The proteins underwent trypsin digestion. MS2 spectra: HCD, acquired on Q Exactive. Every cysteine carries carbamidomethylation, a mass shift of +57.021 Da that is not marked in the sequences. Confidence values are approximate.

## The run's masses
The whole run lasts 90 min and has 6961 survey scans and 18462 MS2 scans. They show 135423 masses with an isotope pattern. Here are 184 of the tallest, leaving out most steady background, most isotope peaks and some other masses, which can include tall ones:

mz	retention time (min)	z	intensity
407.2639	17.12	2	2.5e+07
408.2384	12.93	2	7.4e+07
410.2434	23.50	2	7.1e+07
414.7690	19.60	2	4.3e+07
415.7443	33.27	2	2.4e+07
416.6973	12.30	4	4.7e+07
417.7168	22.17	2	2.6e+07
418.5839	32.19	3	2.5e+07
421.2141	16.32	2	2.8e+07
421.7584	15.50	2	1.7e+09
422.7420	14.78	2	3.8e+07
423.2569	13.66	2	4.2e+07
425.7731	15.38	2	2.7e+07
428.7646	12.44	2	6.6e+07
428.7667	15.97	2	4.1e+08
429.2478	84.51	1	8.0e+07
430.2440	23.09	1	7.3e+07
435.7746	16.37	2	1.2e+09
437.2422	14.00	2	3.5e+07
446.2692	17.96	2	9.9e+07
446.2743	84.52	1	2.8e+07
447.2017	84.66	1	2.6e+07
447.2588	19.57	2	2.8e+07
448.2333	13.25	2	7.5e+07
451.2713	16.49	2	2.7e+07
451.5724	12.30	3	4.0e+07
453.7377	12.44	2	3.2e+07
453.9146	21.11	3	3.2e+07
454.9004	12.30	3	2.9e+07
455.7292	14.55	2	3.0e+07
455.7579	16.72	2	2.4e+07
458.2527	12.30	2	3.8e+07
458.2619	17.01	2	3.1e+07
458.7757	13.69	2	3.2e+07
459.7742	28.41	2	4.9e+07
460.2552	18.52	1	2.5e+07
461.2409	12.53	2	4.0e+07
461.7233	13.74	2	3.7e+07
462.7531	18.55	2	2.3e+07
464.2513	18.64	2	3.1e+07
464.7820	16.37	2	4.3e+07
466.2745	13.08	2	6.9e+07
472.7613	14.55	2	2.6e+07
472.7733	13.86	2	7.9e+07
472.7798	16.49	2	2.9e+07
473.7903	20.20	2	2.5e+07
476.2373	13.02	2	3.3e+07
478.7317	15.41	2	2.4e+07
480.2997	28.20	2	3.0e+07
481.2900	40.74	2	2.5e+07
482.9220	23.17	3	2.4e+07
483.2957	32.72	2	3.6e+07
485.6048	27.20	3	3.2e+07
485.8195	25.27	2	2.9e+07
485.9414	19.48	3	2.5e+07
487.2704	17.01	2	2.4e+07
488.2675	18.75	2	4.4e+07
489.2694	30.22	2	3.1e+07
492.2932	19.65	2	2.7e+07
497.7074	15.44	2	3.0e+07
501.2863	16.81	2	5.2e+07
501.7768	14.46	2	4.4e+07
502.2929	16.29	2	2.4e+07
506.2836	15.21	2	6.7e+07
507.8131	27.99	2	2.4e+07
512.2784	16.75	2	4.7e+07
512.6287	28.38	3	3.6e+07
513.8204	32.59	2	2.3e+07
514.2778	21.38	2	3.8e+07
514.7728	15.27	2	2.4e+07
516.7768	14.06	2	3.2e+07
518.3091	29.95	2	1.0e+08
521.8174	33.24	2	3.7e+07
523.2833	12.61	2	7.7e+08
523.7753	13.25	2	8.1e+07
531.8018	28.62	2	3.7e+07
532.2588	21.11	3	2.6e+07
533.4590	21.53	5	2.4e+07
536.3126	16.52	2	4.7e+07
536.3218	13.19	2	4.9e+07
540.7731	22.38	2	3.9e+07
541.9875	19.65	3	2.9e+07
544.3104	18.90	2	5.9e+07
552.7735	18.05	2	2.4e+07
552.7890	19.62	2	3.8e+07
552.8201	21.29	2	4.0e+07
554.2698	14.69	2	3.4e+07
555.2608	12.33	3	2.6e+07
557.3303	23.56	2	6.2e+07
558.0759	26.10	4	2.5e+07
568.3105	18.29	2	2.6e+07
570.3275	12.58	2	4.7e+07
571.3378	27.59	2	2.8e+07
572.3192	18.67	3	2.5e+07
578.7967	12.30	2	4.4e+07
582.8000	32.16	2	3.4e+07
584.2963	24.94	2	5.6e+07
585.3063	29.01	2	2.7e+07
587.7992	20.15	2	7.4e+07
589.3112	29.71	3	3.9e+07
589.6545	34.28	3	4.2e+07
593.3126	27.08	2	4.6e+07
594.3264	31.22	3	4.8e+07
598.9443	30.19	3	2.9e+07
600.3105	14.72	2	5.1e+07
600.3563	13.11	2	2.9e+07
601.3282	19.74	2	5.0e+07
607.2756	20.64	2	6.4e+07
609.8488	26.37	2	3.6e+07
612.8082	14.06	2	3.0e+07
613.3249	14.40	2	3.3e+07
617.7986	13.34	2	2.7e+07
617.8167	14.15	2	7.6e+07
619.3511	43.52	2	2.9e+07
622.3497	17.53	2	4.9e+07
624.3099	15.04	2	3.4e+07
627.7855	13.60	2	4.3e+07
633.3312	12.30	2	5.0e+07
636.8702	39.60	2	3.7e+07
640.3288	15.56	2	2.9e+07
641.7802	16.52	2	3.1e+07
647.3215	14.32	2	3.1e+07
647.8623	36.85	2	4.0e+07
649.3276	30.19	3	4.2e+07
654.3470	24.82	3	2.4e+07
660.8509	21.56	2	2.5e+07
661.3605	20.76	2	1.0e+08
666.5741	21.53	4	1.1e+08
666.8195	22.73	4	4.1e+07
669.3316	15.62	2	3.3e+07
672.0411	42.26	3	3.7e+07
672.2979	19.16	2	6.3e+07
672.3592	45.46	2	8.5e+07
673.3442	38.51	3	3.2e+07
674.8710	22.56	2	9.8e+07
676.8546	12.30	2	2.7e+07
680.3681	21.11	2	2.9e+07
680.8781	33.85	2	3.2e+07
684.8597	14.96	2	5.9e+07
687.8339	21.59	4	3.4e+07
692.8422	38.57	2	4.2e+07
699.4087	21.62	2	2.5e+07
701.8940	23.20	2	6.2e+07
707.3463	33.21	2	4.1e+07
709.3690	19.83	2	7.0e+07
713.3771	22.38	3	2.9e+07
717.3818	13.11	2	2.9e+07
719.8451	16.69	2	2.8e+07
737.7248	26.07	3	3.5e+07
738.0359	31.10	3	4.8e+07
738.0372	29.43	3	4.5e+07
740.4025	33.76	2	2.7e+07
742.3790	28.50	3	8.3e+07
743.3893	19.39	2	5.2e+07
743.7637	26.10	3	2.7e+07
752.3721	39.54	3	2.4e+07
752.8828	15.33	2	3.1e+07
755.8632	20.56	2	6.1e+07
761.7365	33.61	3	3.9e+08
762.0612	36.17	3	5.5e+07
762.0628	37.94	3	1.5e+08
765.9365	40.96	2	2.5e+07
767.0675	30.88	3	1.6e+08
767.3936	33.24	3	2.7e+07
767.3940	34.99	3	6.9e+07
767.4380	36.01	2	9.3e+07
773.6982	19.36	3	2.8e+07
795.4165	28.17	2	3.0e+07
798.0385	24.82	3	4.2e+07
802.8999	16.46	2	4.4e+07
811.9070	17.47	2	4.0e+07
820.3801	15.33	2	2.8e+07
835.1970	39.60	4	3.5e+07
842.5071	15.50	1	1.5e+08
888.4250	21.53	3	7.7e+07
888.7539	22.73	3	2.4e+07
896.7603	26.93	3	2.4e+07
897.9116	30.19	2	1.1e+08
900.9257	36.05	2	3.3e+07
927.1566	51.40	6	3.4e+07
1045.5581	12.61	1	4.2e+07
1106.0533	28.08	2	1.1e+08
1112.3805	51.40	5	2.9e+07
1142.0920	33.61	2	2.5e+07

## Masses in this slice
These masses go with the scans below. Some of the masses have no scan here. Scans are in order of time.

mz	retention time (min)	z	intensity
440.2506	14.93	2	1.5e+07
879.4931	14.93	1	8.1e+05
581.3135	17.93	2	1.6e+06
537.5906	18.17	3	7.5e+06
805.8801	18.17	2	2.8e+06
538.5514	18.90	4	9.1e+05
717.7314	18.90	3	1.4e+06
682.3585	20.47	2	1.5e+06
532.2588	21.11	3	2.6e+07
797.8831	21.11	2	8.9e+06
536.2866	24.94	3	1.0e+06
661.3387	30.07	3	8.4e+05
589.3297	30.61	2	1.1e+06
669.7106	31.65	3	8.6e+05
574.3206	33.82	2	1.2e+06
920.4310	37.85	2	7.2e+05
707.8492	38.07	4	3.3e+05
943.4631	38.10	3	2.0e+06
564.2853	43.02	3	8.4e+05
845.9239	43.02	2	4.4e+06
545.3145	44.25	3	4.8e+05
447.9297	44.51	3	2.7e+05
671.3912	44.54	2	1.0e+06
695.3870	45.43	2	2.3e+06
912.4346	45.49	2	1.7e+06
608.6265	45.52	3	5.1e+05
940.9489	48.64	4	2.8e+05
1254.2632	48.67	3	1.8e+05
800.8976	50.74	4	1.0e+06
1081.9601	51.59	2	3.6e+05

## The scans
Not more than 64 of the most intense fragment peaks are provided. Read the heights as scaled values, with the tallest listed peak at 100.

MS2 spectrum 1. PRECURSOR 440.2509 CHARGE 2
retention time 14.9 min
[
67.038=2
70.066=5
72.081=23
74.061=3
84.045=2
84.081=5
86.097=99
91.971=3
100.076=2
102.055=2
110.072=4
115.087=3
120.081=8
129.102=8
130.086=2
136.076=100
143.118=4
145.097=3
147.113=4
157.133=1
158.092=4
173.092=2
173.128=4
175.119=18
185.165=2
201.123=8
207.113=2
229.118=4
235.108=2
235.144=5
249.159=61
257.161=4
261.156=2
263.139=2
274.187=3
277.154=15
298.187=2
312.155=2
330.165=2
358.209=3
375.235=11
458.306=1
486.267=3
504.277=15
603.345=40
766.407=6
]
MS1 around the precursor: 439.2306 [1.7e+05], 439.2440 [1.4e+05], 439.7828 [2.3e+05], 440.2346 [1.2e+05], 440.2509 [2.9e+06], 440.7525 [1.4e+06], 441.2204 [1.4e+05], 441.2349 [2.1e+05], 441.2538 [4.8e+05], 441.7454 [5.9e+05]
Annotated peaks: {"y(1)+ +R": 175.119, "y(2)+ +V": 274.187, "y(3)+ +T": 375.235, "y(4)+ +E": 504.277, "y(5)+ +V": 603.345, "y(6)+ +Y": 766.407, "b(2)+ +LY": 277.154, "y(1)-NH3+": 158.092, "y(2)-NH3+": 257.161, "y(4)-H2O+": 486.267, "b(3)-H2O+": 358.209, "a(2)+": 249.159, "TV-CO internal": 173.128, "TV internal": 201.123, "VE internal": 229.118, "YV-CO internal": 235.144, "YV internal": 263.139, "VET-H2O internal": 312.155, "VET internal": 330.165, "V immonium": 72.081, "T immonium": 74.061, "E-H2O immonium": 84.045, "L/I immonium": 86.097, "E immonium": 102.055, "Y immonium": 136.076}
Likeliest peptide: LYVETVR
Confidence: strong

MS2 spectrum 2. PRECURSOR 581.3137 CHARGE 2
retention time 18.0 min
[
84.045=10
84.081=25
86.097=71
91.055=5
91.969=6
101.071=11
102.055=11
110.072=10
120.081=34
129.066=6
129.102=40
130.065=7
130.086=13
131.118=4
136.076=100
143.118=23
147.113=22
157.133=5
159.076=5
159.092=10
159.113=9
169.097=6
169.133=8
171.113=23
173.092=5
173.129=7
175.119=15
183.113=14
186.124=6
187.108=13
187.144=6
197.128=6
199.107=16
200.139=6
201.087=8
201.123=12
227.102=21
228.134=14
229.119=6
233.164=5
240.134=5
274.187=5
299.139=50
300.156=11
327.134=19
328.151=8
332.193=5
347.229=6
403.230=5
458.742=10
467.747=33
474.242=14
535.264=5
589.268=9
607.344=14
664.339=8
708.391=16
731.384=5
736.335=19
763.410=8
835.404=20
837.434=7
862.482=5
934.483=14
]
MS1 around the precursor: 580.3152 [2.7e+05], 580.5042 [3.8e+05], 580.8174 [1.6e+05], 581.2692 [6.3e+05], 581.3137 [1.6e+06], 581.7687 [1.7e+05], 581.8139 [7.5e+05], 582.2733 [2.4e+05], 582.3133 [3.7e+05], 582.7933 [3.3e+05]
Annotated peaks: {"y(1)+ +K": 147.113, "y(4)+ +GGA": 332.193, "y(5)+ +A": 403.230, "y(7)+ +NF": 664.339, "y(8)+ +V": 763.410, "y(9)+ +V": 862.482, "b(2)+ +VA": 171.113, "b(3)+ +E": 300.156, "y(1)-H2O+": 129.102, "y(1)-NH3+": 130.086, "y(2)-H2O+": 200.139, "y(2)-NH3+": 201.123, "a(2)+": 143.118, "E-H2O immonium": 84.045, "K-NH3 immonium": 84.081, "E immonium": 102.055, "F immonium": 120.081}
Likeliest peptide: VAEVVNFAGGAK
Confidence: strong

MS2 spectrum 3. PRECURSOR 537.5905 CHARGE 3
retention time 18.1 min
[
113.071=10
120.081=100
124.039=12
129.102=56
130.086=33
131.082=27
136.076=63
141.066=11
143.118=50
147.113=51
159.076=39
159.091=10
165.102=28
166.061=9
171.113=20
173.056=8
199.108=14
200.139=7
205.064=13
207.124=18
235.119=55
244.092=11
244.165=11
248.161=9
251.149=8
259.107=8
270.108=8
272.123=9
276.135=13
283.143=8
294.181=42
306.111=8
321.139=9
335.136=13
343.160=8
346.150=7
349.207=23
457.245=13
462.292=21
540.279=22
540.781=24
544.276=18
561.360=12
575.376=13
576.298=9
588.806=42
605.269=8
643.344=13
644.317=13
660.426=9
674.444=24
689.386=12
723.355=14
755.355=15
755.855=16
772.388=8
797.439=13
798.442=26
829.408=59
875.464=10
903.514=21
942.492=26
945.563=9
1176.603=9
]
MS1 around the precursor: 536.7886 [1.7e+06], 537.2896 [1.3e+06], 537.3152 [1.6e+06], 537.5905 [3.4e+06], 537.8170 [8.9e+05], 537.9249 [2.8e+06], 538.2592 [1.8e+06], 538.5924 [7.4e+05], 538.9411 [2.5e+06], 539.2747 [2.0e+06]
Annotated peaks: {"y(1)+ +K": 147.113, "y(2)+ +F": 294.181, "y(3)+ +Y": 457.245, "y(4)+ +S": 544.276, "y(5)+ +V": 643.344, "y(6)+ +E": 772.388, "y(7)+ +G": 829.408, "y(8)+ +I": 942.492, "y(9)++ +H": 540.279, "y(10)+ +P": 1176.603, "y(10)++": 588.806, "y(13)++ +GM(ox)E": 755.355, "b(2)+ +TG": 159.076, "b(3)+ +M(ox)": 306.111, "b(6)++ +EPH": 335.136, "y(1)-H2O+": 129.102, "y(1)-NH3+": 130.086, "y(11)-H2O++": 644.317, "y(13)-CH4SO++": 723.355, "b(2)-H2O+": 141.066, "b(6)-CH4SO+": 605.269, "a(2)+": 131.082, "IG-CO internal": 143.118, "IG internal": 171.113, "GM(ox) internal": 205.064, "PH-CO internal": 207.124, "PH internal": 235.119, "HI internal": 251.149, "F immonium": 120.081, "Y immonium": 136.076, "y(9)++ iso1": 540.781, "y(13)++ iso1": 755.855}
Likeliest peptide: TGM(ox)EPHIGEVSYFK
Confidence: very strong

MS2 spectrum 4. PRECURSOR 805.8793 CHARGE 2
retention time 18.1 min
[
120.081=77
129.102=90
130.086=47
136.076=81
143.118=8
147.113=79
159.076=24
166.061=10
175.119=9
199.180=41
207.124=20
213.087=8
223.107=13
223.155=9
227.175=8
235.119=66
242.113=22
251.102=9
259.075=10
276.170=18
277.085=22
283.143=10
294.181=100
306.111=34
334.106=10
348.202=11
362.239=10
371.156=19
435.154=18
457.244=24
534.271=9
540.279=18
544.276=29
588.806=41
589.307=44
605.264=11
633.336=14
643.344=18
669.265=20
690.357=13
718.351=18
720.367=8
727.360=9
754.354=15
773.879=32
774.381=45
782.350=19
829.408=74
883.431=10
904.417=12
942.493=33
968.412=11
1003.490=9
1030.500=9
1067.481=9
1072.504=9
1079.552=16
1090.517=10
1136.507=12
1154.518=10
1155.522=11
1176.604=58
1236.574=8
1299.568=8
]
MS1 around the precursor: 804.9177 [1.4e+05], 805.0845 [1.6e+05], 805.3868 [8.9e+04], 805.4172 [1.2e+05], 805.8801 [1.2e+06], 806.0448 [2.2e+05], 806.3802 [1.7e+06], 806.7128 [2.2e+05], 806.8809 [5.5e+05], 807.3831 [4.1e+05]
Same neutral mass as scan 3, in a different charge state and at about the same time. The peaks in common include scan 3's y(3)+, y(4)+, y(5)+, y(7)+, y(8)+, y(9)++, y(10)+ and y(10)++.
Annotated peaks: {"y(1)+ +K": 147.113, "y(2)+ +F": 294.181, "y(3)+ +Y": 457.244, "y(4)+ +S": 544.276, "y(5)+ +V": 643.344, "y(7)+ +GE": 829.408, "y(8)+ +I": 942.493, "y(9)+ +H": 1079.552, "y(9)++": 540.279, "y(10)+ +P": 1176.604, "y(10)++": 588.806, "b(2)+ +TG": 159.076, "b(3)+ +M(ox)": 306.111, "b(4)+ +E": 435.154, "b(6)+ +PH": 669.265, "b(7)+ +I": 782.350, "b(9)+ +GE": 968.412, "b(10)+ +V": 1067.481, "b(11)+ +S": 1154.518, "y(1)-H2O+": 129.102, "y(1)-NH3+": 130.086, "y(2)-H2O+": 276.170, "b(3)-CH4SO+": 242.113, "b(4)-CH4SO+": 371.156, "b(6)-CH4SO+": 605.264, "b(7)-CH4SO+": 718.351, "b(9)-CH4SO+": 904.417, "b(10)-CH4SO+": 1003.490, "b(11)-CH4SO+": 1090.517, "b(11)-H2O+": 1136.507, "b(12)-H2O+": 1299.568, "a(7)+": 754.354, "precursor-CH4SO++": 773.879, "PH-CO internal": 207.124, "SY-CO internal": 223.107, "PH internal": 235.119, "SY internal": 251.102, "M(ox)E-H2O internal": 259.075, "M(ox)E internal": 277.085, "GM(ox)E internal": 334.106, "PHI internal": 348.202, "PHIGEV internal": 633.336, "F immonium": 120.081, "Y immonium": 136.076, "y(10)++ iso1": 589.307, "precursor-CH4SO++ iso1": 774.381, "b(11)+ iso1": 1155.522}
Likeliest peptide: TGM(ox)EPHIGEVSYFK
Confidence: very strong

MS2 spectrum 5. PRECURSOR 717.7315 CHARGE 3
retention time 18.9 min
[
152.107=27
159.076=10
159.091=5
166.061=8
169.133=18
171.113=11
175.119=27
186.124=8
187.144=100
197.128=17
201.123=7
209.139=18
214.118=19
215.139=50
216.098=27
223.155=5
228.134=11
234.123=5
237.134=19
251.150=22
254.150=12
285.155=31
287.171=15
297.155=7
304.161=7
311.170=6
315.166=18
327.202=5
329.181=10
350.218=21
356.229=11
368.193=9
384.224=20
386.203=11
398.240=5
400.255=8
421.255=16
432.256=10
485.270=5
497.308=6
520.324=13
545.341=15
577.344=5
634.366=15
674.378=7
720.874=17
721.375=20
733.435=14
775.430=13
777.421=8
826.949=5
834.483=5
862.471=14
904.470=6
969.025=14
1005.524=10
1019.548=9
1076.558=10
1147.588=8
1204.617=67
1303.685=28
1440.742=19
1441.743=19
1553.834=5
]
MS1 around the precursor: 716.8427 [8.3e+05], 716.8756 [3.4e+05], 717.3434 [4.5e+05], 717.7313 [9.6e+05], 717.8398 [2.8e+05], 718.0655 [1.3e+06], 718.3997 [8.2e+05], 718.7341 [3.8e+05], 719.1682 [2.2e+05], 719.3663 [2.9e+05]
Annotated peaks: {"y(1)+ +R": 175.119, "y(2)+ +E": 304.161, "y(3)+ +K": 432.256, "y(4)+ +L": 545.341, "y(5)+ +E": 674.378, "y(6)+ +T": 775.430, "y(7)+ +E": 904.470, "y(8)+ +T": 1005.524, "y(9)+ +A": 1076.558, "y(10)+ +A": 1147.588, "y(11)+ +G": 1204.617, "y(12)+ +V": 1303.685, "y(13)+ +H": 1440.742, "y(13)++": 720.874, "y(14)+ +I": 1553.834, "y(14)++": 777.421, "y(15)++ +V": 826.949, "y(16)++ +A": 862.471, "y(19)++ +GGV": 969.025, "y(20)++ +T": 1019.548, "b(2)+ +LT": 215.139, "b(4)+ +GG": 329.181, "b(2)-H2O+": 197.128, "b(3)-H2O+": 254.150, "b(4)-H2O+": 311.170, "a(2)+": 187.144, "TG internal": 159.076, "VA internal": 171.113, "HV-CO internal": 209.139, "GGV internal": 214.118, "TGG internal": 216.098, "IH-CO internal": 223.155, "GVA internal": 228.134, "HV internal": 237.134, "IH internal": 251.150, "GGVA internal": 285.155, "TGGV internal": 315.166, "GVAV internal": 327.202, "VIH internal": 350.218, "AVIH internal": 421.255, "y(13)++ iso1": 721.375, "y(13)+ iso1": 1441.743}
Likeliest peptide: LTGGVAVIHVGAATETELKER
Confidence: very strong

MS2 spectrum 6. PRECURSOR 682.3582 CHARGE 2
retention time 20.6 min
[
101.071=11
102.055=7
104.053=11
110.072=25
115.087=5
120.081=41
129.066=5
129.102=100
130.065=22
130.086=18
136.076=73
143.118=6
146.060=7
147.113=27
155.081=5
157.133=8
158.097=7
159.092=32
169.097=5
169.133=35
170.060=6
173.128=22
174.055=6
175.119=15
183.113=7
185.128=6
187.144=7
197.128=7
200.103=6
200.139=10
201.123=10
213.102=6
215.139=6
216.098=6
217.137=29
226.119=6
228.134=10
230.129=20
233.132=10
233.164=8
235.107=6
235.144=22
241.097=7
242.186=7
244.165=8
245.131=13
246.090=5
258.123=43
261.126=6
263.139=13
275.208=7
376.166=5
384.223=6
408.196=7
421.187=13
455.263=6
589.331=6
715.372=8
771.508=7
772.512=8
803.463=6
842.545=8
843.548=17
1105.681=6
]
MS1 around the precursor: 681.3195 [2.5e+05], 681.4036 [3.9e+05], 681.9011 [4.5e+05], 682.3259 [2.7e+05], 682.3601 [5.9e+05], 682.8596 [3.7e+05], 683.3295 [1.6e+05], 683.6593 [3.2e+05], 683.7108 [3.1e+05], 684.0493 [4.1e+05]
Annotated peaks: {"y(1)+ +K": 147.113, "y(6)+": 589.331, "y(8)+ +TL": 803.463, "b(2)+ +IM": 245.131, "y(1)-H2O+": 129.102, "y(1)-NH3+": 130.086, "y(2)-H2O+": 242.186, "a(2)+": 217.137, "M immonium": 104.053}
Likeliest peptide: IMMNATLNSGAIK
Confidence: strong

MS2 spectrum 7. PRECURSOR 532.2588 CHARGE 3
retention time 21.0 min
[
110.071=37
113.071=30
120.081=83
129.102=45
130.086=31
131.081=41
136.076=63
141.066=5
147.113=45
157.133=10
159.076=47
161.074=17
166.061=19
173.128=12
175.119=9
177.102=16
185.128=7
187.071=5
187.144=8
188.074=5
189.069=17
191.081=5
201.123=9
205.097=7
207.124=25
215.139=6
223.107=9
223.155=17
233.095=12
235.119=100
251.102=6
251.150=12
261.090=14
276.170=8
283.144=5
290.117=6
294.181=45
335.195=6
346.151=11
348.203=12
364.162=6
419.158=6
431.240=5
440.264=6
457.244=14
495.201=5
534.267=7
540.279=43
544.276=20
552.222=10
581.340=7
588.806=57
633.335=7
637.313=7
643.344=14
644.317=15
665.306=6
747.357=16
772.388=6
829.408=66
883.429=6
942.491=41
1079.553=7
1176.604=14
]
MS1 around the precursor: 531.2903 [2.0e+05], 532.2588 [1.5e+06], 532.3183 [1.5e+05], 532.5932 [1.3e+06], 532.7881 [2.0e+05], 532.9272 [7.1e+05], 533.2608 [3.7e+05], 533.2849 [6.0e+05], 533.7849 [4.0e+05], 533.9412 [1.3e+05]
Relative to scan 4, the neutral mass is about 15.99 Da lighter. Recurring here: scan 4's y(4)+, y(5)+, y(7)+, y(8)+, y(9)+, y(9)++, y(10)+ and y(10)++. Moved by the same mass: scan 4's b(3)+ to 290.117, b(4)+ to 419.158.
Annotated peaks: {"y(1)+ +K": 147.113, "y(2)+ +F": 294.181, "y(3)+ +Y": 457.244, "y(4)+ +S": 544.276, "y(5)+ +V": 643.344, "y(6)+ +E": 772.388, "y(7)+ +G": 829.408, "y(8)+ +I": 942.491, "y(9)+ +H": 1079.553, "y(9)++": 540.279, "y(10)+ +P": 1176.604, "y(10)++": 588.806, "y(13)++ +GME": 747.357, "b(2)+ +TG": 159.076, "b(3)+ +M": 290.117, "b(4)+ +E": 419.158, "y(1)-H2O+": 129.102, "y(1)-NH3+": 130.086, "y(2)-H2O+": 276.170, "y(11)-H2O++": 644.317, "b(2)-H2O+": 141.066, "a(2)+": 131.081, "GM-CO internal": 161.074, "GE internal": 187.071, "GM internal": 189.069, "PH-CO internal": 207.124, "SY-CO internal": 223.107, "HI-CO internal": 223.155, "ME-CO internal": 233.095, "PH internal": 235.119, "SY internal": 251.102, "HI internal": 251.150, "ME internal": 261.090, "EPH-H2O internal": 346.151, "PHI internal": 348.203, "EPH internal": 364.162, "MEPH internal": 495.201, "PHIGE internal": 534.267, "PHIGEV internal": 633.335, "H immonium": 110.071, "F immonium": 120.081, "Y immonium": 136.076}
Likeliest peptide: TGMEPHIGEVSYFK
Confidence: very strong

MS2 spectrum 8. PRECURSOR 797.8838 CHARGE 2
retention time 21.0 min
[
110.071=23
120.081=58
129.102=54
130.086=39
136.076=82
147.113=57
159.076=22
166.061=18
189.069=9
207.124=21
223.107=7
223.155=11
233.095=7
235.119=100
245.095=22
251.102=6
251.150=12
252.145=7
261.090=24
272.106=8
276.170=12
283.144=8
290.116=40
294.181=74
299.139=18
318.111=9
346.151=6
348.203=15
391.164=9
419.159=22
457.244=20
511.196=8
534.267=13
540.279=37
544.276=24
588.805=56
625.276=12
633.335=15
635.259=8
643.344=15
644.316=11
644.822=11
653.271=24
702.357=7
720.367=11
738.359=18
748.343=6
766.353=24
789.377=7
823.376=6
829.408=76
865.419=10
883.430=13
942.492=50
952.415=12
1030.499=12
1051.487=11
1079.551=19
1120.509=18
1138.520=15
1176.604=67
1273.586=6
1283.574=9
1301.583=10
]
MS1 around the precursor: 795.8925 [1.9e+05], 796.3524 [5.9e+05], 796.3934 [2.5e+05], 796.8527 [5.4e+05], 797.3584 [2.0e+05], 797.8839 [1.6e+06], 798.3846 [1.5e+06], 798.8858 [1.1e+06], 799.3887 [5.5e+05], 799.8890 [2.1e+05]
Same neutral mass as scan 7, in a different charge state and at about the same time. Shared peaks include scan 7's y(4)+, y(5)+, y(7)+, y(8)+, y(9)+, y(9)++, y(10)+ and y(10)++.
Annotated peaks: {"y(1)+ +K": 147.113, "y(2)+ +F": 294.181, "y(3)+ +Y": 457.244, "y(4)+ +S": 544.276, "y(5)+ +V": 643.344, "y(7)+ +GE": 829.408, "y(8)+ +I": 942.492, "y(9)+ +H": 1079.551, "y(9)++": 540.279, "y(10)+ +P": 1176.604, "y(10)++": 588.805, "b(2)+ +TG": 159.076, "b(3)+ +M": 290.116, "b(4)+ +E": 419.159, "b(6)+ +PH": 653.271, "b(7)+ +I": 766.353, "b(8)+ +G": 823.376, "b(9)+ +E": 952.415, "b(10)+ +V": 1051.487, "b(11)+ +S": 1138.520, "b(12)+ +Y": 1301.583, "y(1)-H2O+": 129.102, "y(1)-NH3+": 130.086, "y(2)-H2O+": 276.170, "y(11)-H2O++": 644.316, "y(13)-H2O++": 738.359, "b(3)-H2O+": 272.106, "b(6)-H2O+": 635.259, "b(7)-H2O+": 748.343, "b(11)-H2O+": 1120.509, "b(12)-H2O+": 1283.574, "a(4)+": 391.164, "a(6)+": 625.276, "a(12)+": 1273.586, "GM internal": 189.069, "PH-CO internal": 207.124, "SY-CO internal": 223.107, "HI-CO internal": 223.155, "ME-CO internal": 233.095, "PH internal": 235.119, "SY internal": 251.102, "HI internal": 251.150, "ME internal": 261.090, "GME internal": 318.111, "PHI internal": 348.203, "PHIGE internal": 534.267, "PHIGEV internal": 633.335, "H immonium": 110.071, "F immonium": 120.081, "Y immonium": 136.076, "y(11)-H2O++ iso1": 644.822}
Likeliest peptide: TGMEPHIGEVSYFK
Confidence: very strong

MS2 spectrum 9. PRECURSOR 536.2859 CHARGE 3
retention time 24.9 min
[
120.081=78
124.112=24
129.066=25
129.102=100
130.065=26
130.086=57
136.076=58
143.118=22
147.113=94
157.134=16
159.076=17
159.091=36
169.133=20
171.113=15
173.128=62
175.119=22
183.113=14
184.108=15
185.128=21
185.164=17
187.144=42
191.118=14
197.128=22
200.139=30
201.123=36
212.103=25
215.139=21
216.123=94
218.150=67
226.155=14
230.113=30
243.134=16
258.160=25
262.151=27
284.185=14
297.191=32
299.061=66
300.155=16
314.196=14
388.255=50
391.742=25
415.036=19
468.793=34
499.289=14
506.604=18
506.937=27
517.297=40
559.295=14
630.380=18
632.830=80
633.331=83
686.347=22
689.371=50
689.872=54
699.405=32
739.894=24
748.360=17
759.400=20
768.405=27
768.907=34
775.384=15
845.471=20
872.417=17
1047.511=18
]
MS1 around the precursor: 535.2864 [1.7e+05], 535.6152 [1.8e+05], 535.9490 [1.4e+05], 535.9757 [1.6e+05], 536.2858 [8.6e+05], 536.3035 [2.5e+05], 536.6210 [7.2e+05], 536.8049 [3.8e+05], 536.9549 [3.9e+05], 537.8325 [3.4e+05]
Annotated peaks: {"y(1)+ +K": 147.113, "y(2)+ +A": 218.150, "y(4)+ +GL": 388.255, "y(5)+ +E": 517.297, "y(6)+ +L": 630.380, "y(10)++": 559.295, "y(11)++ +F": 632.830, "y(12)++ +L": 689.371, "y(13)++ +T": 739.894, "y(14)++ +G": 768.405, "b(2)+ +AG": 129.066, "b(3)+ +T": 230.113, "y(1)-H2O+": 129.102, "y(1)-NH3+": 130.086, "y(2)-H2O+": 200.139, "y(2)-NH3+": 201.123, "y(5)-H2O+": 499.289, "y(14)-H2O++": 759.400, "b(3)-H2O+": 212.103, "b(13)-H2O++": 686.347, "LEG internal": 300.155, "F immonium": 120.081, "y(11)++ iso1": 633.331, "y(12)++ iso1": 689.872, "y(14)++ iso1": 768.907}
Likeliest peptide: AGTLFRDDTLEGLAK
Confidence: very strong

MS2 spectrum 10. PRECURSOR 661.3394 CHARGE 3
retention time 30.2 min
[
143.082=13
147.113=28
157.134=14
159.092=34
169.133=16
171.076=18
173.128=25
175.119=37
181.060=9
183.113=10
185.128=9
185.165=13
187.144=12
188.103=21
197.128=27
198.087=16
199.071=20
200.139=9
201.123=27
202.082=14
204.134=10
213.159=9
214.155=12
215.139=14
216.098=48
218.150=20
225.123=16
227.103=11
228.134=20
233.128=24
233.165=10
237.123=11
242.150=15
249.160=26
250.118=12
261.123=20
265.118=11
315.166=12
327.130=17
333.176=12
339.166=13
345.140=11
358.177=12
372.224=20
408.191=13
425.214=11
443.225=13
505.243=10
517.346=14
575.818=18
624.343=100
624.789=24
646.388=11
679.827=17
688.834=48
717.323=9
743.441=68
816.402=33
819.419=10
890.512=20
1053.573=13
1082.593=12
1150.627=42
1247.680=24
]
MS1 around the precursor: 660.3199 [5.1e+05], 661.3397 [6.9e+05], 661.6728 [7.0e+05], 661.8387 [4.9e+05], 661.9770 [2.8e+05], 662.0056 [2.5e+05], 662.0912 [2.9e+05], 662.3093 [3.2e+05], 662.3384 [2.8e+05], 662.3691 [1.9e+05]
Annotated peaks: {"y(1)+ +R": 175.119, "y(4)+ +LTK": 517.346, "y(5)+ +E": 646.388, "y(6)+ +P": 743.441, "y(6)++": 372.224, "y(7)+ +F": 890.512, "y(8)+ +Y": 1053.573, "y(9)+ +P": 1150.627, "y(9)++": 575.818, "y(10)+ +P": 1247.680, "y(10)++": 624.343, "b(2)+ +NT": 216.098, "b(3)+ +E": 345.140, "b(2)-H2O+": 198.087, "b(2)-NH3+": 199.071, "b(3)-H2O+": 327.130, "b(6)-H2O+": 717.323, "a(2)+": 188.103, "LT-CO internal": 187.144, "LT-H2O internal": 197.128, "LN-CO internal": 200.139, "LT internal": 215.139, "PE internal": 227.103, "LN internal": 228.134, "YP-CO internal": 233.128, "YP internal": 261.123, "YPP internal": 358.177, "PYF internal": 408.191, "PPYF internal": 505.243}
Likeliest peptide: NTELNYPPYFPELTKR
Confidence: very strong

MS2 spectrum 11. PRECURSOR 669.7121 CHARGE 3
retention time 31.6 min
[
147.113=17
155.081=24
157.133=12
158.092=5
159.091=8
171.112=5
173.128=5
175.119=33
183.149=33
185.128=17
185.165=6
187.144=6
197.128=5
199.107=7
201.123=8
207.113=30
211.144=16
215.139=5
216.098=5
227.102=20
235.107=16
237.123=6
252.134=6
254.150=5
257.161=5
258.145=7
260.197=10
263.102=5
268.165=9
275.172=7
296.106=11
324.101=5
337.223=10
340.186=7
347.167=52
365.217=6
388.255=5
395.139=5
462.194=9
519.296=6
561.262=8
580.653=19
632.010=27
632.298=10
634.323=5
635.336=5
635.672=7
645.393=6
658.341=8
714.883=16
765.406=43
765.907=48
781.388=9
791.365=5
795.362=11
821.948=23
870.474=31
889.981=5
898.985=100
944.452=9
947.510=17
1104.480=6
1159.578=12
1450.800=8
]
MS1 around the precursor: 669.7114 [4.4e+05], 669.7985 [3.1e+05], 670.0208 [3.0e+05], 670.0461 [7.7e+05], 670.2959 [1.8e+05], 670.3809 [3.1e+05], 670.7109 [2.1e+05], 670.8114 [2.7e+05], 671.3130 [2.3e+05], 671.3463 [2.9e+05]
Annotated peaks: {"y(1)+ +R": 175.119, "y(3)+ +GD": 347.167, "y(4)+ +D": 462.194, "y(5)+ +V": 561.262, "y(6)+ +A": 632.298, "y(7)+ +Y": 795.362, "y(11)+": 1159.578, "y(12)++ +R": 658.341, "y(13)++ +L": 714.883, "y(14)++ +T": 765.406, "y(15)++ +L": 821.948, "y(16)++ +P": 870.474, "y(16)+++": 580.653, "y(17)++ +G": 898.985, "y(18)++ +P": 947.510, "y(18)+++": 632.010, "b(2)+ +LP": 211.144, "b(3)+ +G": 268.165, "b(4)+ +P": 365.217, "y(1)-NH3+": 158.092, "y(17)-H2O++": 889.981, "a(2)+": 183.149, "a(4)+": 337.223, "PG internal": 155.081, "AV internal": 171.112, "LT-CO internal": 187.144, "LT-H2O internal": 197.128, "YA-CO internal": 207.113, "LT internal": 215.139, "YA internal": 235.107, "PGP internal": 252.134, "y(14)++ iso1": 765.907}
Likeliest peptide: LPGPLTLRPGPIYAVDGDR
Confidence: strong

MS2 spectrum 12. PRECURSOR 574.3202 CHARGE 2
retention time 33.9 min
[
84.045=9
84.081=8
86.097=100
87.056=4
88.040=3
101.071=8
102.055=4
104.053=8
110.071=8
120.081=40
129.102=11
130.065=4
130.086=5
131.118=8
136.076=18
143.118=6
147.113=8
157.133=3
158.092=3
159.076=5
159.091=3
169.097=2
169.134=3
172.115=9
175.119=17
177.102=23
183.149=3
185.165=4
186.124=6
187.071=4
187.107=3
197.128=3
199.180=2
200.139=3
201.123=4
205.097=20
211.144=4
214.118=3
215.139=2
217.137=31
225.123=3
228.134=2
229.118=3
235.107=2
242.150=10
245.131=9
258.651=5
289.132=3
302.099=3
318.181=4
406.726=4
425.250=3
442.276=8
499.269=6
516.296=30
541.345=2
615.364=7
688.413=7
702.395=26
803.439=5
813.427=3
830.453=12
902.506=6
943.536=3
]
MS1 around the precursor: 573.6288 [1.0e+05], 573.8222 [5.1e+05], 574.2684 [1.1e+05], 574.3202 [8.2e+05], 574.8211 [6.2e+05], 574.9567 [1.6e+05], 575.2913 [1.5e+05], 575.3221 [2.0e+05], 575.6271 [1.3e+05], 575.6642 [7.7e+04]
Annotated peaks: {"y(1)+ +R": 175.119, "y(4)+ +PLM": 516.296, "y(5)+ +V": 615.364, "y(6)+ +S": 702.395, "y(7)+ +Q": 830.453, "y(8)+ +L": 943.536, "b(2)+ +GF": 205.097, "b(3)+ +L": 318.181, "y(1)-NH3+": 158.092, "y(2)-NH3+": 289.132, "y(4)-NH3+": 499.269, "y(7)-NH3+": 813.427, "y(7)-H2O++": 406.726, "a(2)+": 177.102, "SV-H2O internal": 169.097, "VP-CO internal": 169.134, "PL-CO internal": 183.149, "SV internal": 187.107, "VP internal": 197.128, "PL internal": 211.144, "LM-CO internal": 217.137, "LQ internal": 242.150, "LM internal": 245.131, "Q-NH3 immonium": 84.045, "L/I immonium": 86.097, "Q immonium": 101.071, "M immonium": 104.053, "F immonium": 120.081}
Likeliest peptide: GFLQSVPLMR
Confidence: very strong

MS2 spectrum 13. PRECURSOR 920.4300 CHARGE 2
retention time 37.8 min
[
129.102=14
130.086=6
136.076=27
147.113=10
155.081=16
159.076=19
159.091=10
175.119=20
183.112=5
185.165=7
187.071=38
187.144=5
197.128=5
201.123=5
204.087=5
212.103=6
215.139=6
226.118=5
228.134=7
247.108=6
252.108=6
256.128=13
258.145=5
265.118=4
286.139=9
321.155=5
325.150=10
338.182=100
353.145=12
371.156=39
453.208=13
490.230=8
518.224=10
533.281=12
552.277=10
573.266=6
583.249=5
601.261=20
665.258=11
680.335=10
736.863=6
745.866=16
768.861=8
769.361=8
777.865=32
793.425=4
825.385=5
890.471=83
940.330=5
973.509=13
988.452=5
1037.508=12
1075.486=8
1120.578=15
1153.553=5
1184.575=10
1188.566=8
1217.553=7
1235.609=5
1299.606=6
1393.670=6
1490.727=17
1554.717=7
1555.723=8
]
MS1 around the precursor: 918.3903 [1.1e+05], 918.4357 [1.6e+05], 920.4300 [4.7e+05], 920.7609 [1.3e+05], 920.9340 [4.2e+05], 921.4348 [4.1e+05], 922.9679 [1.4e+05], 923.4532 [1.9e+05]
Annotated peaks: {"y(1)+ +R": 175.119, "y(2)+ +Y": 338.182, "y(3)+ +D": 453.208, "y(4)+ +V": 552.277, "y(5)+ +Q": 680.335, "y(6)+ +L": 793.425, "y(7)+ +P": 890.471, "y(8)+ +M(ox)": 1037.508, "y(9)+ +F": 1184.575, "y(10)+ +D": 1299.606, "y(13)+ +PGT": 1554.717, "y(13)++": 777.865, "b(2)+ +DA": 187.071, "b(3)+ +V": 286.139, "y(2)-NH3+": 321.155, "y(8)-CH4SO+": 973.509, "y(9)-CH4SO+": 1120.578, "y(10)-CH4SO+": 1235.609, "y(12)-CH4SO+": 1393.670, "y(13)-CH4SO+": 1490.727, "y(13)-CH4SO++": 745.866, "y(13)-H2O++": 768.861, "a(2)+": 159.076, "a(3)+": 258.145, "PG internal": 155.081, "VP internal": 197.128, "QV internal": 228.134, "PGT internal": 256.128, "PGTD internal": 371.156, "PGTDF internal": 518.224, "PGTDFM(ox) internal": 665.258, "Y immonium": 136.076, "y(13)-H2O++ iso1": 769.361, "y(13)+ iso1": 1555.723}
Likeliest peptide: DAVPGTDFM(ox)PLQVDYR
Confidence: very strong

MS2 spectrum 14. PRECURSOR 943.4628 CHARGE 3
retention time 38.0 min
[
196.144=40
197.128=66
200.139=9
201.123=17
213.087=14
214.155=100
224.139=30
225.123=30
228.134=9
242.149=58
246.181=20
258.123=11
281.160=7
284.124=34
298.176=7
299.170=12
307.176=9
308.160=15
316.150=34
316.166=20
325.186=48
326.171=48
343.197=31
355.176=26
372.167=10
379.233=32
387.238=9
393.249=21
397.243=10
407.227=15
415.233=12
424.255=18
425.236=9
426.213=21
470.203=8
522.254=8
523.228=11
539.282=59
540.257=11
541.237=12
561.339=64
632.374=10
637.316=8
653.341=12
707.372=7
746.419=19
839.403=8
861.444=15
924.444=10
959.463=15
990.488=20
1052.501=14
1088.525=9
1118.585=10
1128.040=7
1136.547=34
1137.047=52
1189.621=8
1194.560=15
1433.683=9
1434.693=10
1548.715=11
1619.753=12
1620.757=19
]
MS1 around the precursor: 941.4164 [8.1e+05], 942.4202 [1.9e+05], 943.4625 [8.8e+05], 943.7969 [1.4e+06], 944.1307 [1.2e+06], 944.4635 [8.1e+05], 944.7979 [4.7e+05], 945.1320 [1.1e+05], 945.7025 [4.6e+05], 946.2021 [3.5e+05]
Annotated peaks: {"y(2)+ +VK": 246.181, "y(3)+ +F": 393.249, "y(3)++": 197.128, "y(5)+ +PA": 561.339, "y(6)+ +A": 632.374, "y(7)+ +N": 746.419, "y(8)+ +D": 861.444, "y(9)+ +E": 990.488, "y(10)+ +K": 1118.585, "y(11)+ +A": 1189.621, "y(13)+ +DE": 1433.683, "y(14)+ +D": 1548.715, "y(15)+ +A": 1619.753, "y(18)++ +ANL": 959.463, "y(19)++ +W": 1052.501, "y(21)++ +PA": 1136.547, "b(2)+ +QL": 242.149, "b(3)+ +T": 343.197, "y(21)-NH3++": 1128.040, "b(2)-H2O+": 224.139, "b(2)-NH3+": 225.123, "b(3)-H2O+": 325.186, "b(3)-NH3+": 326.171, "b(4)-H2O+": 424.255, "b(4)-NH3+": 425.236, "b(5)-H2O+": 539.282, "b(6)-NH3+": 637.316, "b(7)-H2O+": 707.372, "a(2)+": 214.155, "AK internal": 200.139, "TV internal": 201.123, "DP internal": 213.087, "NL internal": 228.134, "AW internal": 258.123, "DPA internal": 284.124, "ANL internal": 299.170, "TVD internal": 316.150, "PAF internal": 316.166, "PAW internal": 355.176, "WAN internal": 372.167, "PAFV internal": 415.233, "PAWA internal": 426.213, "DPAW internal": 470.203, "PAWAN internal": 540.257, "PAWANL internal": 653.341, "y(21)++ iso1": 1137.047, "y(13)+ iso1": 1434.693, "y(15)+ iso1": 1620.757}
Likeliest peptide: QLTVDPAWANLADDEAKEDNAPAFVK
Confidence: very strong

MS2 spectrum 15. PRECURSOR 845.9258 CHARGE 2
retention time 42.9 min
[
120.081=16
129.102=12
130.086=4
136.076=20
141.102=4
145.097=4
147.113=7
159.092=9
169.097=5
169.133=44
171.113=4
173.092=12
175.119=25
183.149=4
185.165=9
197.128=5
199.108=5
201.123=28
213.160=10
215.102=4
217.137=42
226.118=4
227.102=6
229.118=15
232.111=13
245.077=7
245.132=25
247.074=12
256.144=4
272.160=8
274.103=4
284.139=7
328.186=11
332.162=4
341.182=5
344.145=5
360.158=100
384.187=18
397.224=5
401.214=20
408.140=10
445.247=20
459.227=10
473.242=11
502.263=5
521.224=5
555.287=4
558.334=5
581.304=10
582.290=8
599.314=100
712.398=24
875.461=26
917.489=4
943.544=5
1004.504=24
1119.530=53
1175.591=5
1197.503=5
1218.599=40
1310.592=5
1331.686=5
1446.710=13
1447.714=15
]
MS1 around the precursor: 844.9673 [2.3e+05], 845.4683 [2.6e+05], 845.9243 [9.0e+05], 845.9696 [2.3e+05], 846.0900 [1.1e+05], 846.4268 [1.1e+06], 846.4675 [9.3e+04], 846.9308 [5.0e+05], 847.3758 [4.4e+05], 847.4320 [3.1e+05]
Annotated peaks: {"y(1)+ +R": 175.119, "y(3)+ +PE": 401.214, "y(4)+ +T": 502.263, "y(5)+ +P": 599.314, "y(6)+ +I": 712.398, "y(7)+ +Y": 875.461, "y(8)+ +E": 1004.504, "y(9)+ +D": 1119.530, "y(10)+ +V": 1218.599, "y(11)+ +I": 1331.686, "y(12)+ +D": 1446.710, "b(2)+ +LM": 245.132, "b(3)+ +D": 360.158, "b(4)+ +I": 473.242, "y(3)-NH3+": 384.187, "y(5)-H2O+": 581.304, "y(5)-NH3+": 582.290, "a(2)+": 217.137, "a(3)+": 332.162, "a(4)+": 445.247, "PT-CO internal": 171.113, "IV-CO internal": 185.165, "PT internal": 199.108, "DI-CO internal": 201.123, "IV internal": 213.160, "VD internal": 215.102, "PE internal": 227.102, "DI internal": 229.118, "DE internal": 245.077, "MD internal": 247.074, "DIV internal": 328.186, "VDE internal": 344.145, "DEY internal": 408.140, "MDIV internal": 459.227, "DEYI internal": 521.224, "Y immonium": 136.076, "y(12)+ iso1": 1447.714}
Likeliest peptide: LMDIVDEYIPTPER
Confidence: very strong

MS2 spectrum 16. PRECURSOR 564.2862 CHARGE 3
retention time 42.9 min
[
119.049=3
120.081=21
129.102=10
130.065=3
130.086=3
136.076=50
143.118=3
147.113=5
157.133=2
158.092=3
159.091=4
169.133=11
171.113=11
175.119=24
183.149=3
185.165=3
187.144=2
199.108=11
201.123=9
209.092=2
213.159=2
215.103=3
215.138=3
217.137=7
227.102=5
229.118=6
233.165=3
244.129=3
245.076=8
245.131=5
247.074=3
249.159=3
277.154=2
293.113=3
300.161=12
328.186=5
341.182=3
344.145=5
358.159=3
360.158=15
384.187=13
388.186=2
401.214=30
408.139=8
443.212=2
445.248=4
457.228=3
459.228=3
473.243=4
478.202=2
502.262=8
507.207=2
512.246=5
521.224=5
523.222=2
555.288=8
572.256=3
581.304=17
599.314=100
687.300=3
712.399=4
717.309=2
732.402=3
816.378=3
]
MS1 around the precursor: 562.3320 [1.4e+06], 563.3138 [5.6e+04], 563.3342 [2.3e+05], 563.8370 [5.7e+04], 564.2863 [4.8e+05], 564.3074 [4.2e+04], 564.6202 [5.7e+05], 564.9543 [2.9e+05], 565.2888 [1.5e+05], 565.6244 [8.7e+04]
Same neutral mass as scan 15, in a different charge state and at about the same time. Shared peaks include that scan's b(2)+, b(3)+, b(4)+, y(1)+, y(3)+, y(4)+, y(5)+ and y(6)+.
Annotated peaks: {"y(1)+ +R": 175.119, "y(3)+ +PE": 401.214, "y(4)+ +T": 502.262, "y(5)+ +P": 599.314, "y(5)++": 300.161, "y(6)+ +I": 712.399, "b(2)+ +LM": 245.131, "b(3)+ +D": 360.158, "b(4)+ +I": 473.243, "b(7)+ +VDE": 816.378, "y(1)-NH3+": 158.092, "y(3)-NH3+": 384.187, "y(5)-H2O+": 581.304, "a(2)+": 217.137, "a(4)+": 445.248, "PT-CO internal": 171.113, "IV-CO internal": 185.165, "PT internal": 199.108, "DI-CO internal": 201.123, "PE-H2O internal": 209.092, "IV internal": 213.159, "VD internal": 215.103, "PE internal": 227.102, "DI internal": 229.118, "DE internal": 245.076, "MD internal": 247.074, "YI-CO internal": 249.159, "YI internal": 277.154, "EY internal": 293.113, "DIV internal": 328.186, "VDE internal": 344.145, "DEY internal": 408.139, "DIVD internal": 443.212, "IVDE internal": 457.228, "MDIV internal": 459.228, "VDEY internal": 507.207, "DEYI internal": 521.224, "Y immonium": 136.076}
Likeliest peptide: LMDIVDEYIPTPER
Confidence: very strong

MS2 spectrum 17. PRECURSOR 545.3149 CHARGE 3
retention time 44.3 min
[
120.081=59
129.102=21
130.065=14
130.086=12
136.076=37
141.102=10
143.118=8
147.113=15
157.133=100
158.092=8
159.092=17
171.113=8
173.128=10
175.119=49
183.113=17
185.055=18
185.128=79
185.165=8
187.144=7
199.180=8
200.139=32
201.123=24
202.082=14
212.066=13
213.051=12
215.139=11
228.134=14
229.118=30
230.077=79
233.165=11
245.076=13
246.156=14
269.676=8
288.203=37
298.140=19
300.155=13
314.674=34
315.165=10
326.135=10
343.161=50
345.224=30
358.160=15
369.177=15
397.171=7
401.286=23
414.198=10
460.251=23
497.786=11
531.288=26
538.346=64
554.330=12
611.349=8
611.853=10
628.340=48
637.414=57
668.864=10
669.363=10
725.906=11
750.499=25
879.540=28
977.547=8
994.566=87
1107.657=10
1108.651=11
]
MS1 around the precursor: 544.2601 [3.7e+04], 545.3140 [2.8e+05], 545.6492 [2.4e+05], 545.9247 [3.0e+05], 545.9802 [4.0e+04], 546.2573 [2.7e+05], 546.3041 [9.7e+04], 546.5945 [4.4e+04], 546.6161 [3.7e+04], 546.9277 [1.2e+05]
Annotated peaks: {"y(1)+ +R": 175.119, "y(2)+ +I": 288.203, "y(3)+ +I": 401.286, "y(4)+ +H": 538.346, "y(4)++": 269.676, "y(5)+ +V": 637.414, "y(6)+ +I": 750.499, "y(7)+ +E": 879.540, "y(8)+ +D": 994.566, "y(8)++": 497.786, "y(9)+ +I": 1107.657, "y(9)++": 554.330, "y(10)++ +N": 611.349, "y(11)++ +D": 668.864, "b(2)+ +IA": 185.128, "y(1)-NH3+": 158.092, "y(8)-NH3+": 977.547, "a(2)+": 157.133, "NI-CO internal": 200.139, "LD-CO internal": 201.123, "DN-CO internal": 202.082, "NI internal": 228.134, "LD internal": 229.118, "DN internal": 230.077, "DE internal": 245.076, "ALD internal": 300.155, "LDN internal": 343.161, "IDE internal": 358.160, "ALDN internal": 414.198, "y(10)++ iso1": 611.853, "y(11)++ iso1": 669.363}
Likeliest peptide: IALDNIDEIVHIIR
Confidence: very strong

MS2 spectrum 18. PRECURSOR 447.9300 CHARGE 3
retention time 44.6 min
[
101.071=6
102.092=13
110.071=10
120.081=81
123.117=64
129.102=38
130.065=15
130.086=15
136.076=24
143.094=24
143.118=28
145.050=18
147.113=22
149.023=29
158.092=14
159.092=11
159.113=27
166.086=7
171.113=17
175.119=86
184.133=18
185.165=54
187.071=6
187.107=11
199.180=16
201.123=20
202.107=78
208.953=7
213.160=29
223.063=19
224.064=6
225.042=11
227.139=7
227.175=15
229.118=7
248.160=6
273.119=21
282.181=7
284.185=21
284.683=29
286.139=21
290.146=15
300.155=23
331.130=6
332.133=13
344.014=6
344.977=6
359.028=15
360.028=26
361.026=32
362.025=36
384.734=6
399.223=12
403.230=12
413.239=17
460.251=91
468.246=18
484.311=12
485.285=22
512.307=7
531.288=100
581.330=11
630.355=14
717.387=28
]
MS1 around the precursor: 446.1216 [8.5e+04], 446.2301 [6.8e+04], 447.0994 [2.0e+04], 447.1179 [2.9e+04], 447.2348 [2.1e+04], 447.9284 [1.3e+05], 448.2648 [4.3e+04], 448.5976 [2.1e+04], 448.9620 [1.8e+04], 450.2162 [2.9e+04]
Annotated peaks: {"y(1)+ +R": 175.119, "y(2)+ +D": 290.146, "y(3)+ +I": 403.230, "y(4)+ +G": 460.251, "y(5)+ +A": 531.288, "y(6)+ +V": 630.355, "y(7)+ +S": 717.387, "b(2)+ +LV": 213.160, "b(4)+ +AD": 399.223, "b(5)+ +L": 512.307, "y(1)-NH3+": 158.092, "y(2)-NH3+": 273.119, "a(2)+": 185.165, "a(5)+": 484.311, "VAD internal": 286.139, "ADL internal": 300.155, "ADLL internal": 413.239}
Likeliest peptide: LVADLLSVAGIDR
Confidence: very strong

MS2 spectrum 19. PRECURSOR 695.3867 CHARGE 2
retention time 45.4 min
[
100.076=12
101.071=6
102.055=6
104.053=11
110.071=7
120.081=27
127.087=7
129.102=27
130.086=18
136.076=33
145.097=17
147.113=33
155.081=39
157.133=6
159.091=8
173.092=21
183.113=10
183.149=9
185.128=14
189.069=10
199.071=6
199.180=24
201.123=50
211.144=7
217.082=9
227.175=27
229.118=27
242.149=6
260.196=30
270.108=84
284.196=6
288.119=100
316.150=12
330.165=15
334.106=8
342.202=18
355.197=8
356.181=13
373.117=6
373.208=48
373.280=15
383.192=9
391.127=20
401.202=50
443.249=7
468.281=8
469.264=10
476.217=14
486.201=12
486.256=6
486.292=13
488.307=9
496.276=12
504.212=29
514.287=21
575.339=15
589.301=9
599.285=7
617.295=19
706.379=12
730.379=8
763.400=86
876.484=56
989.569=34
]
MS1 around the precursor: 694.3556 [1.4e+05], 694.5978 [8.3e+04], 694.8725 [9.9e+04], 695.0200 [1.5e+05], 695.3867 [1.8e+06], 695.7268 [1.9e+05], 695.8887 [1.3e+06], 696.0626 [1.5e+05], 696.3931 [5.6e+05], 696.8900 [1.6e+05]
Annotated peaks: no ion series assigned
Likeliest peptide: not identified

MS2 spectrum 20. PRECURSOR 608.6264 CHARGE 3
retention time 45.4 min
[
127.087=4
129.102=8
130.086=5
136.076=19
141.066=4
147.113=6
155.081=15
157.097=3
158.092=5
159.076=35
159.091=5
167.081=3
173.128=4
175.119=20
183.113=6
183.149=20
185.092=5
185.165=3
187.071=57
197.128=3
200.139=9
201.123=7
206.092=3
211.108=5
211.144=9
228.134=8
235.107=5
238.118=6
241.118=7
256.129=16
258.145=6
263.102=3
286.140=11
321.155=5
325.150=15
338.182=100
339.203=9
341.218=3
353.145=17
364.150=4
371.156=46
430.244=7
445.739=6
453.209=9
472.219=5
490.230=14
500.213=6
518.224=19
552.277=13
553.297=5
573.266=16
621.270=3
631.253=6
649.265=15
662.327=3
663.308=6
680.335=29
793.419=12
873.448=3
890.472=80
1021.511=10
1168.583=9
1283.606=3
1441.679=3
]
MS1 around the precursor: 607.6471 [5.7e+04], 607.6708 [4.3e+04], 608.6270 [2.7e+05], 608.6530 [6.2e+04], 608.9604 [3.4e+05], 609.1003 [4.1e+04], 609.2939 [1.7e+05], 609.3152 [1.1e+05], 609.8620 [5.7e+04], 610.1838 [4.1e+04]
Relative to scan 13, this peptide measures about 15.99 Da lighter. The peaks in common include that scan's b(3)+, y(1)+, y(2)+, y(3)+, y(4)+, y(5)+, y(6)+ and y(7)+. Moved by the same mass: that scan's y(8)+ to 1021.511, y(9)+ to 1168.583, y(10)+ to 1283.606.
Annotated peaks: {"y(1)+ +R": 175.119, "y(2)+ +Y": 338.182, "y(3)+ +D": 453.209, "y(4)+ +V": 552.277, "y(5)+ +Q": 680.335, "y(6)+ +L": 793.419, "y(7)+ +P": 890.472, "y(7)++": 445.739, "y(8)+ +M": 1021.511, "y(9)+ +F": 1168.583, "y(10)+ +D": 1283.606, "y(12)+ +GT": 1441.679, "b(2)+ +DA": 187.071, "b(3)+ +V": 286.140, "y(1)-NH3+": 158.092, "y(2)-NH3+": 321.155, "y(5)-H2O+": 662.327, "y(5)-NH3+": 663.308, "y(7)-NH3+": 873.448, "a(2)+": 159.076, "a(3)+": 258.145, "PG-CO internal": 127.087, "PG internal": 155.081, "PL-CO internal": 183.149, "VP internal": 197.128, "QV-CO internal": 200.139, "PL internal": 211.144, "QV internal": 228.134, "DF-CO internal": 235.107, "PGT-H2O internal": 238.118, "PGT internal": 256.129, "DF internal": 263.102, "PLQ internal": 339.203, "LQV internal": 341.218, "TDF internal": 364.150, "PGTD internal": 371.156, "PGTDF internal": 518.224, "PLQVD internal": 553.297, "PGTDFM internal": 649.265, "Y immonium": 136.076}
Likeliest peptide: DAVPGTDFMPLQVDYR
Confidence: very strong

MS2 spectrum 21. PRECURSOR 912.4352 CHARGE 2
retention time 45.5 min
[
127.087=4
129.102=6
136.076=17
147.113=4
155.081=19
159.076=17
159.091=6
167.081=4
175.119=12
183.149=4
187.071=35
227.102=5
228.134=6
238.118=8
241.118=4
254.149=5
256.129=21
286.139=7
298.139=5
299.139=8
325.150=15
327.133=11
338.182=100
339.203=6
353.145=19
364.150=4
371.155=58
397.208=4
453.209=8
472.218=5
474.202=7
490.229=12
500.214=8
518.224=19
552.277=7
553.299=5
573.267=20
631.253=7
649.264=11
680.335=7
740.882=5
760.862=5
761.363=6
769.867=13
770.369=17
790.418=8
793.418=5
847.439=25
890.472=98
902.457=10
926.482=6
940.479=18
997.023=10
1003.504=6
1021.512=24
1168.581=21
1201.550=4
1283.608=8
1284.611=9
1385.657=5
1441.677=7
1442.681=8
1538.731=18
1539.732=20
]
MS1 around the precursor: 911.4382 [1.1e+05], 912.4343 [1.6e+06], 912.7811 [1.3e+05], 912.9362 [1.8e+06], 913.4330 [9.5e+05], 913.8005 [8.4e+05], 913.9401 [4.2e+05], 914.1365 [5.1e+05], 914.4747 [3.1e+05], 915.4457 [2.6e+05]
The same neutral mass as scan 20, at another charge and at about the same time. Shared peaks include that scan's y(4)+, y(5)+, y(6)+, y(7)+, y(8)+, y(9)+, y(10)+ and y(12)+.
Annotated peaks: {"y(1)+ +R": 175.119, "y(2)+ +Y": 338.182, "y(3)+ +D": 453.209, "y(4)+ +V": 552.277, "y(5)+ +Q": 680.335, "y(6)+ +L": 793.418, "y(7)+ +P": 890.472, "y(8)+ +M": 1021.512, "y(9)+ +F": 1168.581, "y(10)+ +D": 1283.608, "y(12)+ +GT": 1441.677, "y(13)+ +P": 1538.731, "y(13)++": 769.867, "b(2)+ +DA": 187.071, "b(3)+ +V": 286.139, "y(8)-H2O+": 1003.504, "y(13)-H2O++": 760.862, "a(2)+": 159.076, "PG-CO internal": 127.087, "PG internal": 155.081, "QV internal": 228.134, "PGT-H2O internal": 238.118, "VPG internal": 254.149, "PGT internal": 256.129, "PLQ internal": 339.203, "TDF internal": 364.150, "PGTD internal": 371.155, "PGTDF internal": 518.224, "PLQVD internal": 553.299, "PGTDFM internal": 649.264, "Y immonium": 136.076, "y(13)-H2O++ iso1": 761.363, "y(13)++ iso1": 770.369, "y(10)+ iso1": 1284.611, "y(12)+ iso1": 1442.681, "y(13)+ iso1": 1539.732}
Likeliest peptide: DAVPGTDFMPLQVDYR
Confidence: very strong

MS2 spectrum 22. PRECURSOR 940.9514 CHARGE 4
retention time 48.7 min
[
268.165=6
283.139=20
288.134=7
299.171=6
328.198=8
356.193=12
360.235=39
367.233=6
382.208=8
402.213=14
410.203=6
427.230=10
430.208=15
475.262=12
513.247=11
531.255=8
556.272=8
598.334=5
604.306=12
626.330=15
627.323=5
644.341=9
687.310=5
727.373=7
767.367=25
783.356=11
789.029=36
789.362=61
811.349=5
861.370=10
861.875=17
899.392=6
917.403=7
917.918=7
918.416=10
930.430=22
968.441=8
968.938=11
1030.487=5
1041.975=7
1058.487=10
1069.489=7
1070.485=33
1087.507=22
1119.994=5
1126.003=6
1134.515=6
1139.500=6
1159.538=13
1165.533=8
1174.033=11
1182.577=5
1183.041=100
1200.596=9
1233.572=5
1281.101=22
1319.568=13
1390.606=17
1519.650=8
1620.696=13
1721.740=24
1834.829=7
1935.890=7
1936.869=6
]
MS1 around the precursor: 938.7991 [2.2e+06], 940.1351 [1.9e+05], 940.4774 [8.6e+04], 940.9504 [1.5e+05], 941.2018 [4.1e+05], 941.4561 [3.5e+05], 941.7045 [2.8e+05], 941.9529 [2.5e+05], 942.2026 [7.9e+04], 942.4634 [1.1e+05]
Annotated peaks: {"y(3)+ +GRK": 360.235, "y(4)+ +D": 475.262, "y(5)+ +E": 604.306, "y(6)+ +Y": 767.367, "y(7)+ +Y": 930.430, "y(8)+ +Q": 1058.487, "y(9)+ +T": 1159.538, "y(10)+ +C": 1319.568, "y(11)+ +A": 1390.606, "y(12)+ +E": 1519.650, "y(13)+ +T": 1620.696, "y(14)+ +T": 1721.740, "y(14)++": 861.370, "y(15)+ +I": 1834.829, "y(15)++": 917.918, "y(16)+ +T": 1935.890, "y(16)++": 968.441, "y(17)++ +F": 1041.975, "y(18)++ +G": 1070.485, "y(19)++ +Q": 1134.515, "y(20)++ +P": 1183.041, "y(20)+++": 789.029, "y(22)++ +PV": 1281.101, "b(4)+": 356.193, "b(5)+ +A": 427.230, "b(6)+ +E": 556.272, "b(7)+ +M": 687.310, "b(9)+ +TE": 917.403, "b(10)+ +I": 1030.487, "b(11)+ +G": 1087.507, "b(12)+ +L": 1200.596, "y(19)-NH3++": 1126.003, "y(20)-H2O++": 1174.033, "b(5)-NH3+": 410.203, "b(9)-H2O+": 899.392, "b(11)-H2O+": 1069.489, "b(12)-H2O+": 1182.577, "a(4)+": 328.198, "GLP internal": 268.165, "PQG internal": 283.139, "ANL internal": 299.171, "GLPV internal": 367.233, "VPQG internal": 382.208, "PQGF internal": 430.208, "PQGFT internal": 531.255, "PVPQGF internal": 626.330, "PQGFTI internal": 644.341, "y(20)+++ iso1": 789.362, "y(14)++ iso1": 861.875, "y(15)++ iso1": 918.416, "y(16)++ iso1": 968.938}
Likeliest peptide: GANLAEMTEIGLPVPQGFTITTEACTQYYEDGRK
Confidence: very strong

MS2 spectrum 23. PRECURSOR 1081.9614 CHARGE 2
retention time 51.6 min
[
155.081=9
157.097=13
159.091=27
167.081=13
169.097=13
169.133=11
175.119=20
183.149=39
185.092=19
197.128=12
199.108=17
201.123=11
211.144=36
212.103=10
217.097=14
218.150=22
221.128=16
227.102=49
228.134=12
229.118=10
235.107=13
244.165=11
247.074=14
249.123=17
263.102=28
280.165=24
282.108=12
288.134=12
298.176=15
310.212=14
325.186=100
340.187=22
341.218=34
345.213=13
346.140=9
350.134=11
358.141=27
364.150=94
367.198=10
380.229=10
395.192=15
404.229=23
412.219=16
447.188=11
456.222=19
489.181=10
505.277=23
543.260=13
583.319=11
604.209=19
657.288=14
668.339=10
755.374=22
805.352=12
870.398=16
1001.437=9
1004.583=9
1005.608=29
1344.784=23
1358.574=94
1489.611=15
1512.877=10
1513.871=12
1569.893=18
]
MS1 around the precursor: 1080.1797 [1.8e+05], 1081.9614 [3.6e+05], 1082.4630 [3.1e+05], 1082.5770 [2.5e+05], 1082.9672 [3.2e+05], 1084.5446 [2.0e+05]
Annotated peaks: {"y(2)+ +AK": 218.150, "y(3)+ +W": 404.229, "y(4)+ +T": 505.277, "y(5)+ +Y": 668.339, "y(6)+ +S": 755.374, "y(7)+ +D": 870.398, "y(8)+ +M": 1001.437, "y(11)+ +PEM": 1358.574, "y(12)+ +M": 1489.611, "b(2)+ +FD": 263.102, "b(3)+ +S": 350.134, "b(4)+ +P": 447.188, "b(7)+ +LNM": 805.352, "y(2)-NH3+": 201.123, "b(6)-NH3+": 657.288, "a(2)+": 235.107, "SPL-H2O internal": 280.165, "SPL internal": 298.176, "PLN internal": 325.186, "MPE internal": 358.141, "SPLN internal": 412.219, "MPEM internal": 489.181, "PEMMD internal": 604.209, "W immonium": 159.091}
Likeliest peptide: FDSPLNMPEMMDSYTWAK
Confidence: strong

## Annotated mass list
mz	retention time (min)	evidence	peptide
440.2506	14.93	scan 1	LYVETVR
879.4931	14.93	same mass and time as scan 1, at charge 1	LYVETVR
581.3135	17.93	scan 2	VAEVVNFAGGAK
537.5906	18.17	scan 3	TGM(ox)EPHIGEVSYFK
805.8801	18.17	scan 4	TGM(ox)EPHIGEVSYFK
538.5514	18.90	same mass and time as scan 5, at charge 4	LTGGVAVIHVGAATETELKER
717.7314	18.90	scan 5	LTGGVAVIHVGAATETELKER
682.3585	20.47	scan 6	IMMNATLNSGAIK
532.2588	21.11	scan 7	TGMEPHIGEVSYFK
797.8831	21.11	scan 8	TGMEPHIGEVSYFK
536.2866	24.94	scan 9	AGTLFRDDTLEGLAK
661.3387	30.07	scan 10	NTELNYPPYFPELTKR
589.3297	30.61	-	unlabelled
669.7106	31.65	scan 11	LPGPLTLRPGPIYAVDGDR
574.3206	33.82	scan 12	GFLQSVPLMR
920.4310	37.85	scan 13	DAVPGTDFM(ox)PLQVDYR
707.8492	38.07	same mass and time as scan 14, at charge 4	QLTVDPAWANLADDEAKEDNAPAFVK
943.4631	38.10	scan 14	QLTVDPAWANLADDEAKEDNAPAFVK
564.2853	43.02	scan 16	LMDIVDEYIPTPER
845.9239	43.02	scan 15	LMDIVDEYIPTPER
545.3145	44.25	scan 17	IALDNIDEIVHIIR
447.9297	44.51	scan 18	LVADLLSVAGIDR
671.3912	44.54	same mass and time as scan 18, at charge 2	LVADLLSVAGIDR
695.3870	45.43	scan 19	unlabelled
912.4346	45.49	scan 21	DAVPGTDFMPLQVDYR
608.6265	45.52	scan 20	DAVPGTDFMPLQVDYR
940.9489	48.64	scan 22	GANLAEMTEIGLPVPQGFTITTEACTQYYEDGRK
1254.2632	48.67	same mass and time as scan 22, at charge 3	GANLAEMTEIGLPVPQGFTITTEACTQYYEDGRK
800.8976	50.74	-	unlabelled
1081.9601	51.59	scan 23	FDSPLNMPEMMDSYTWAK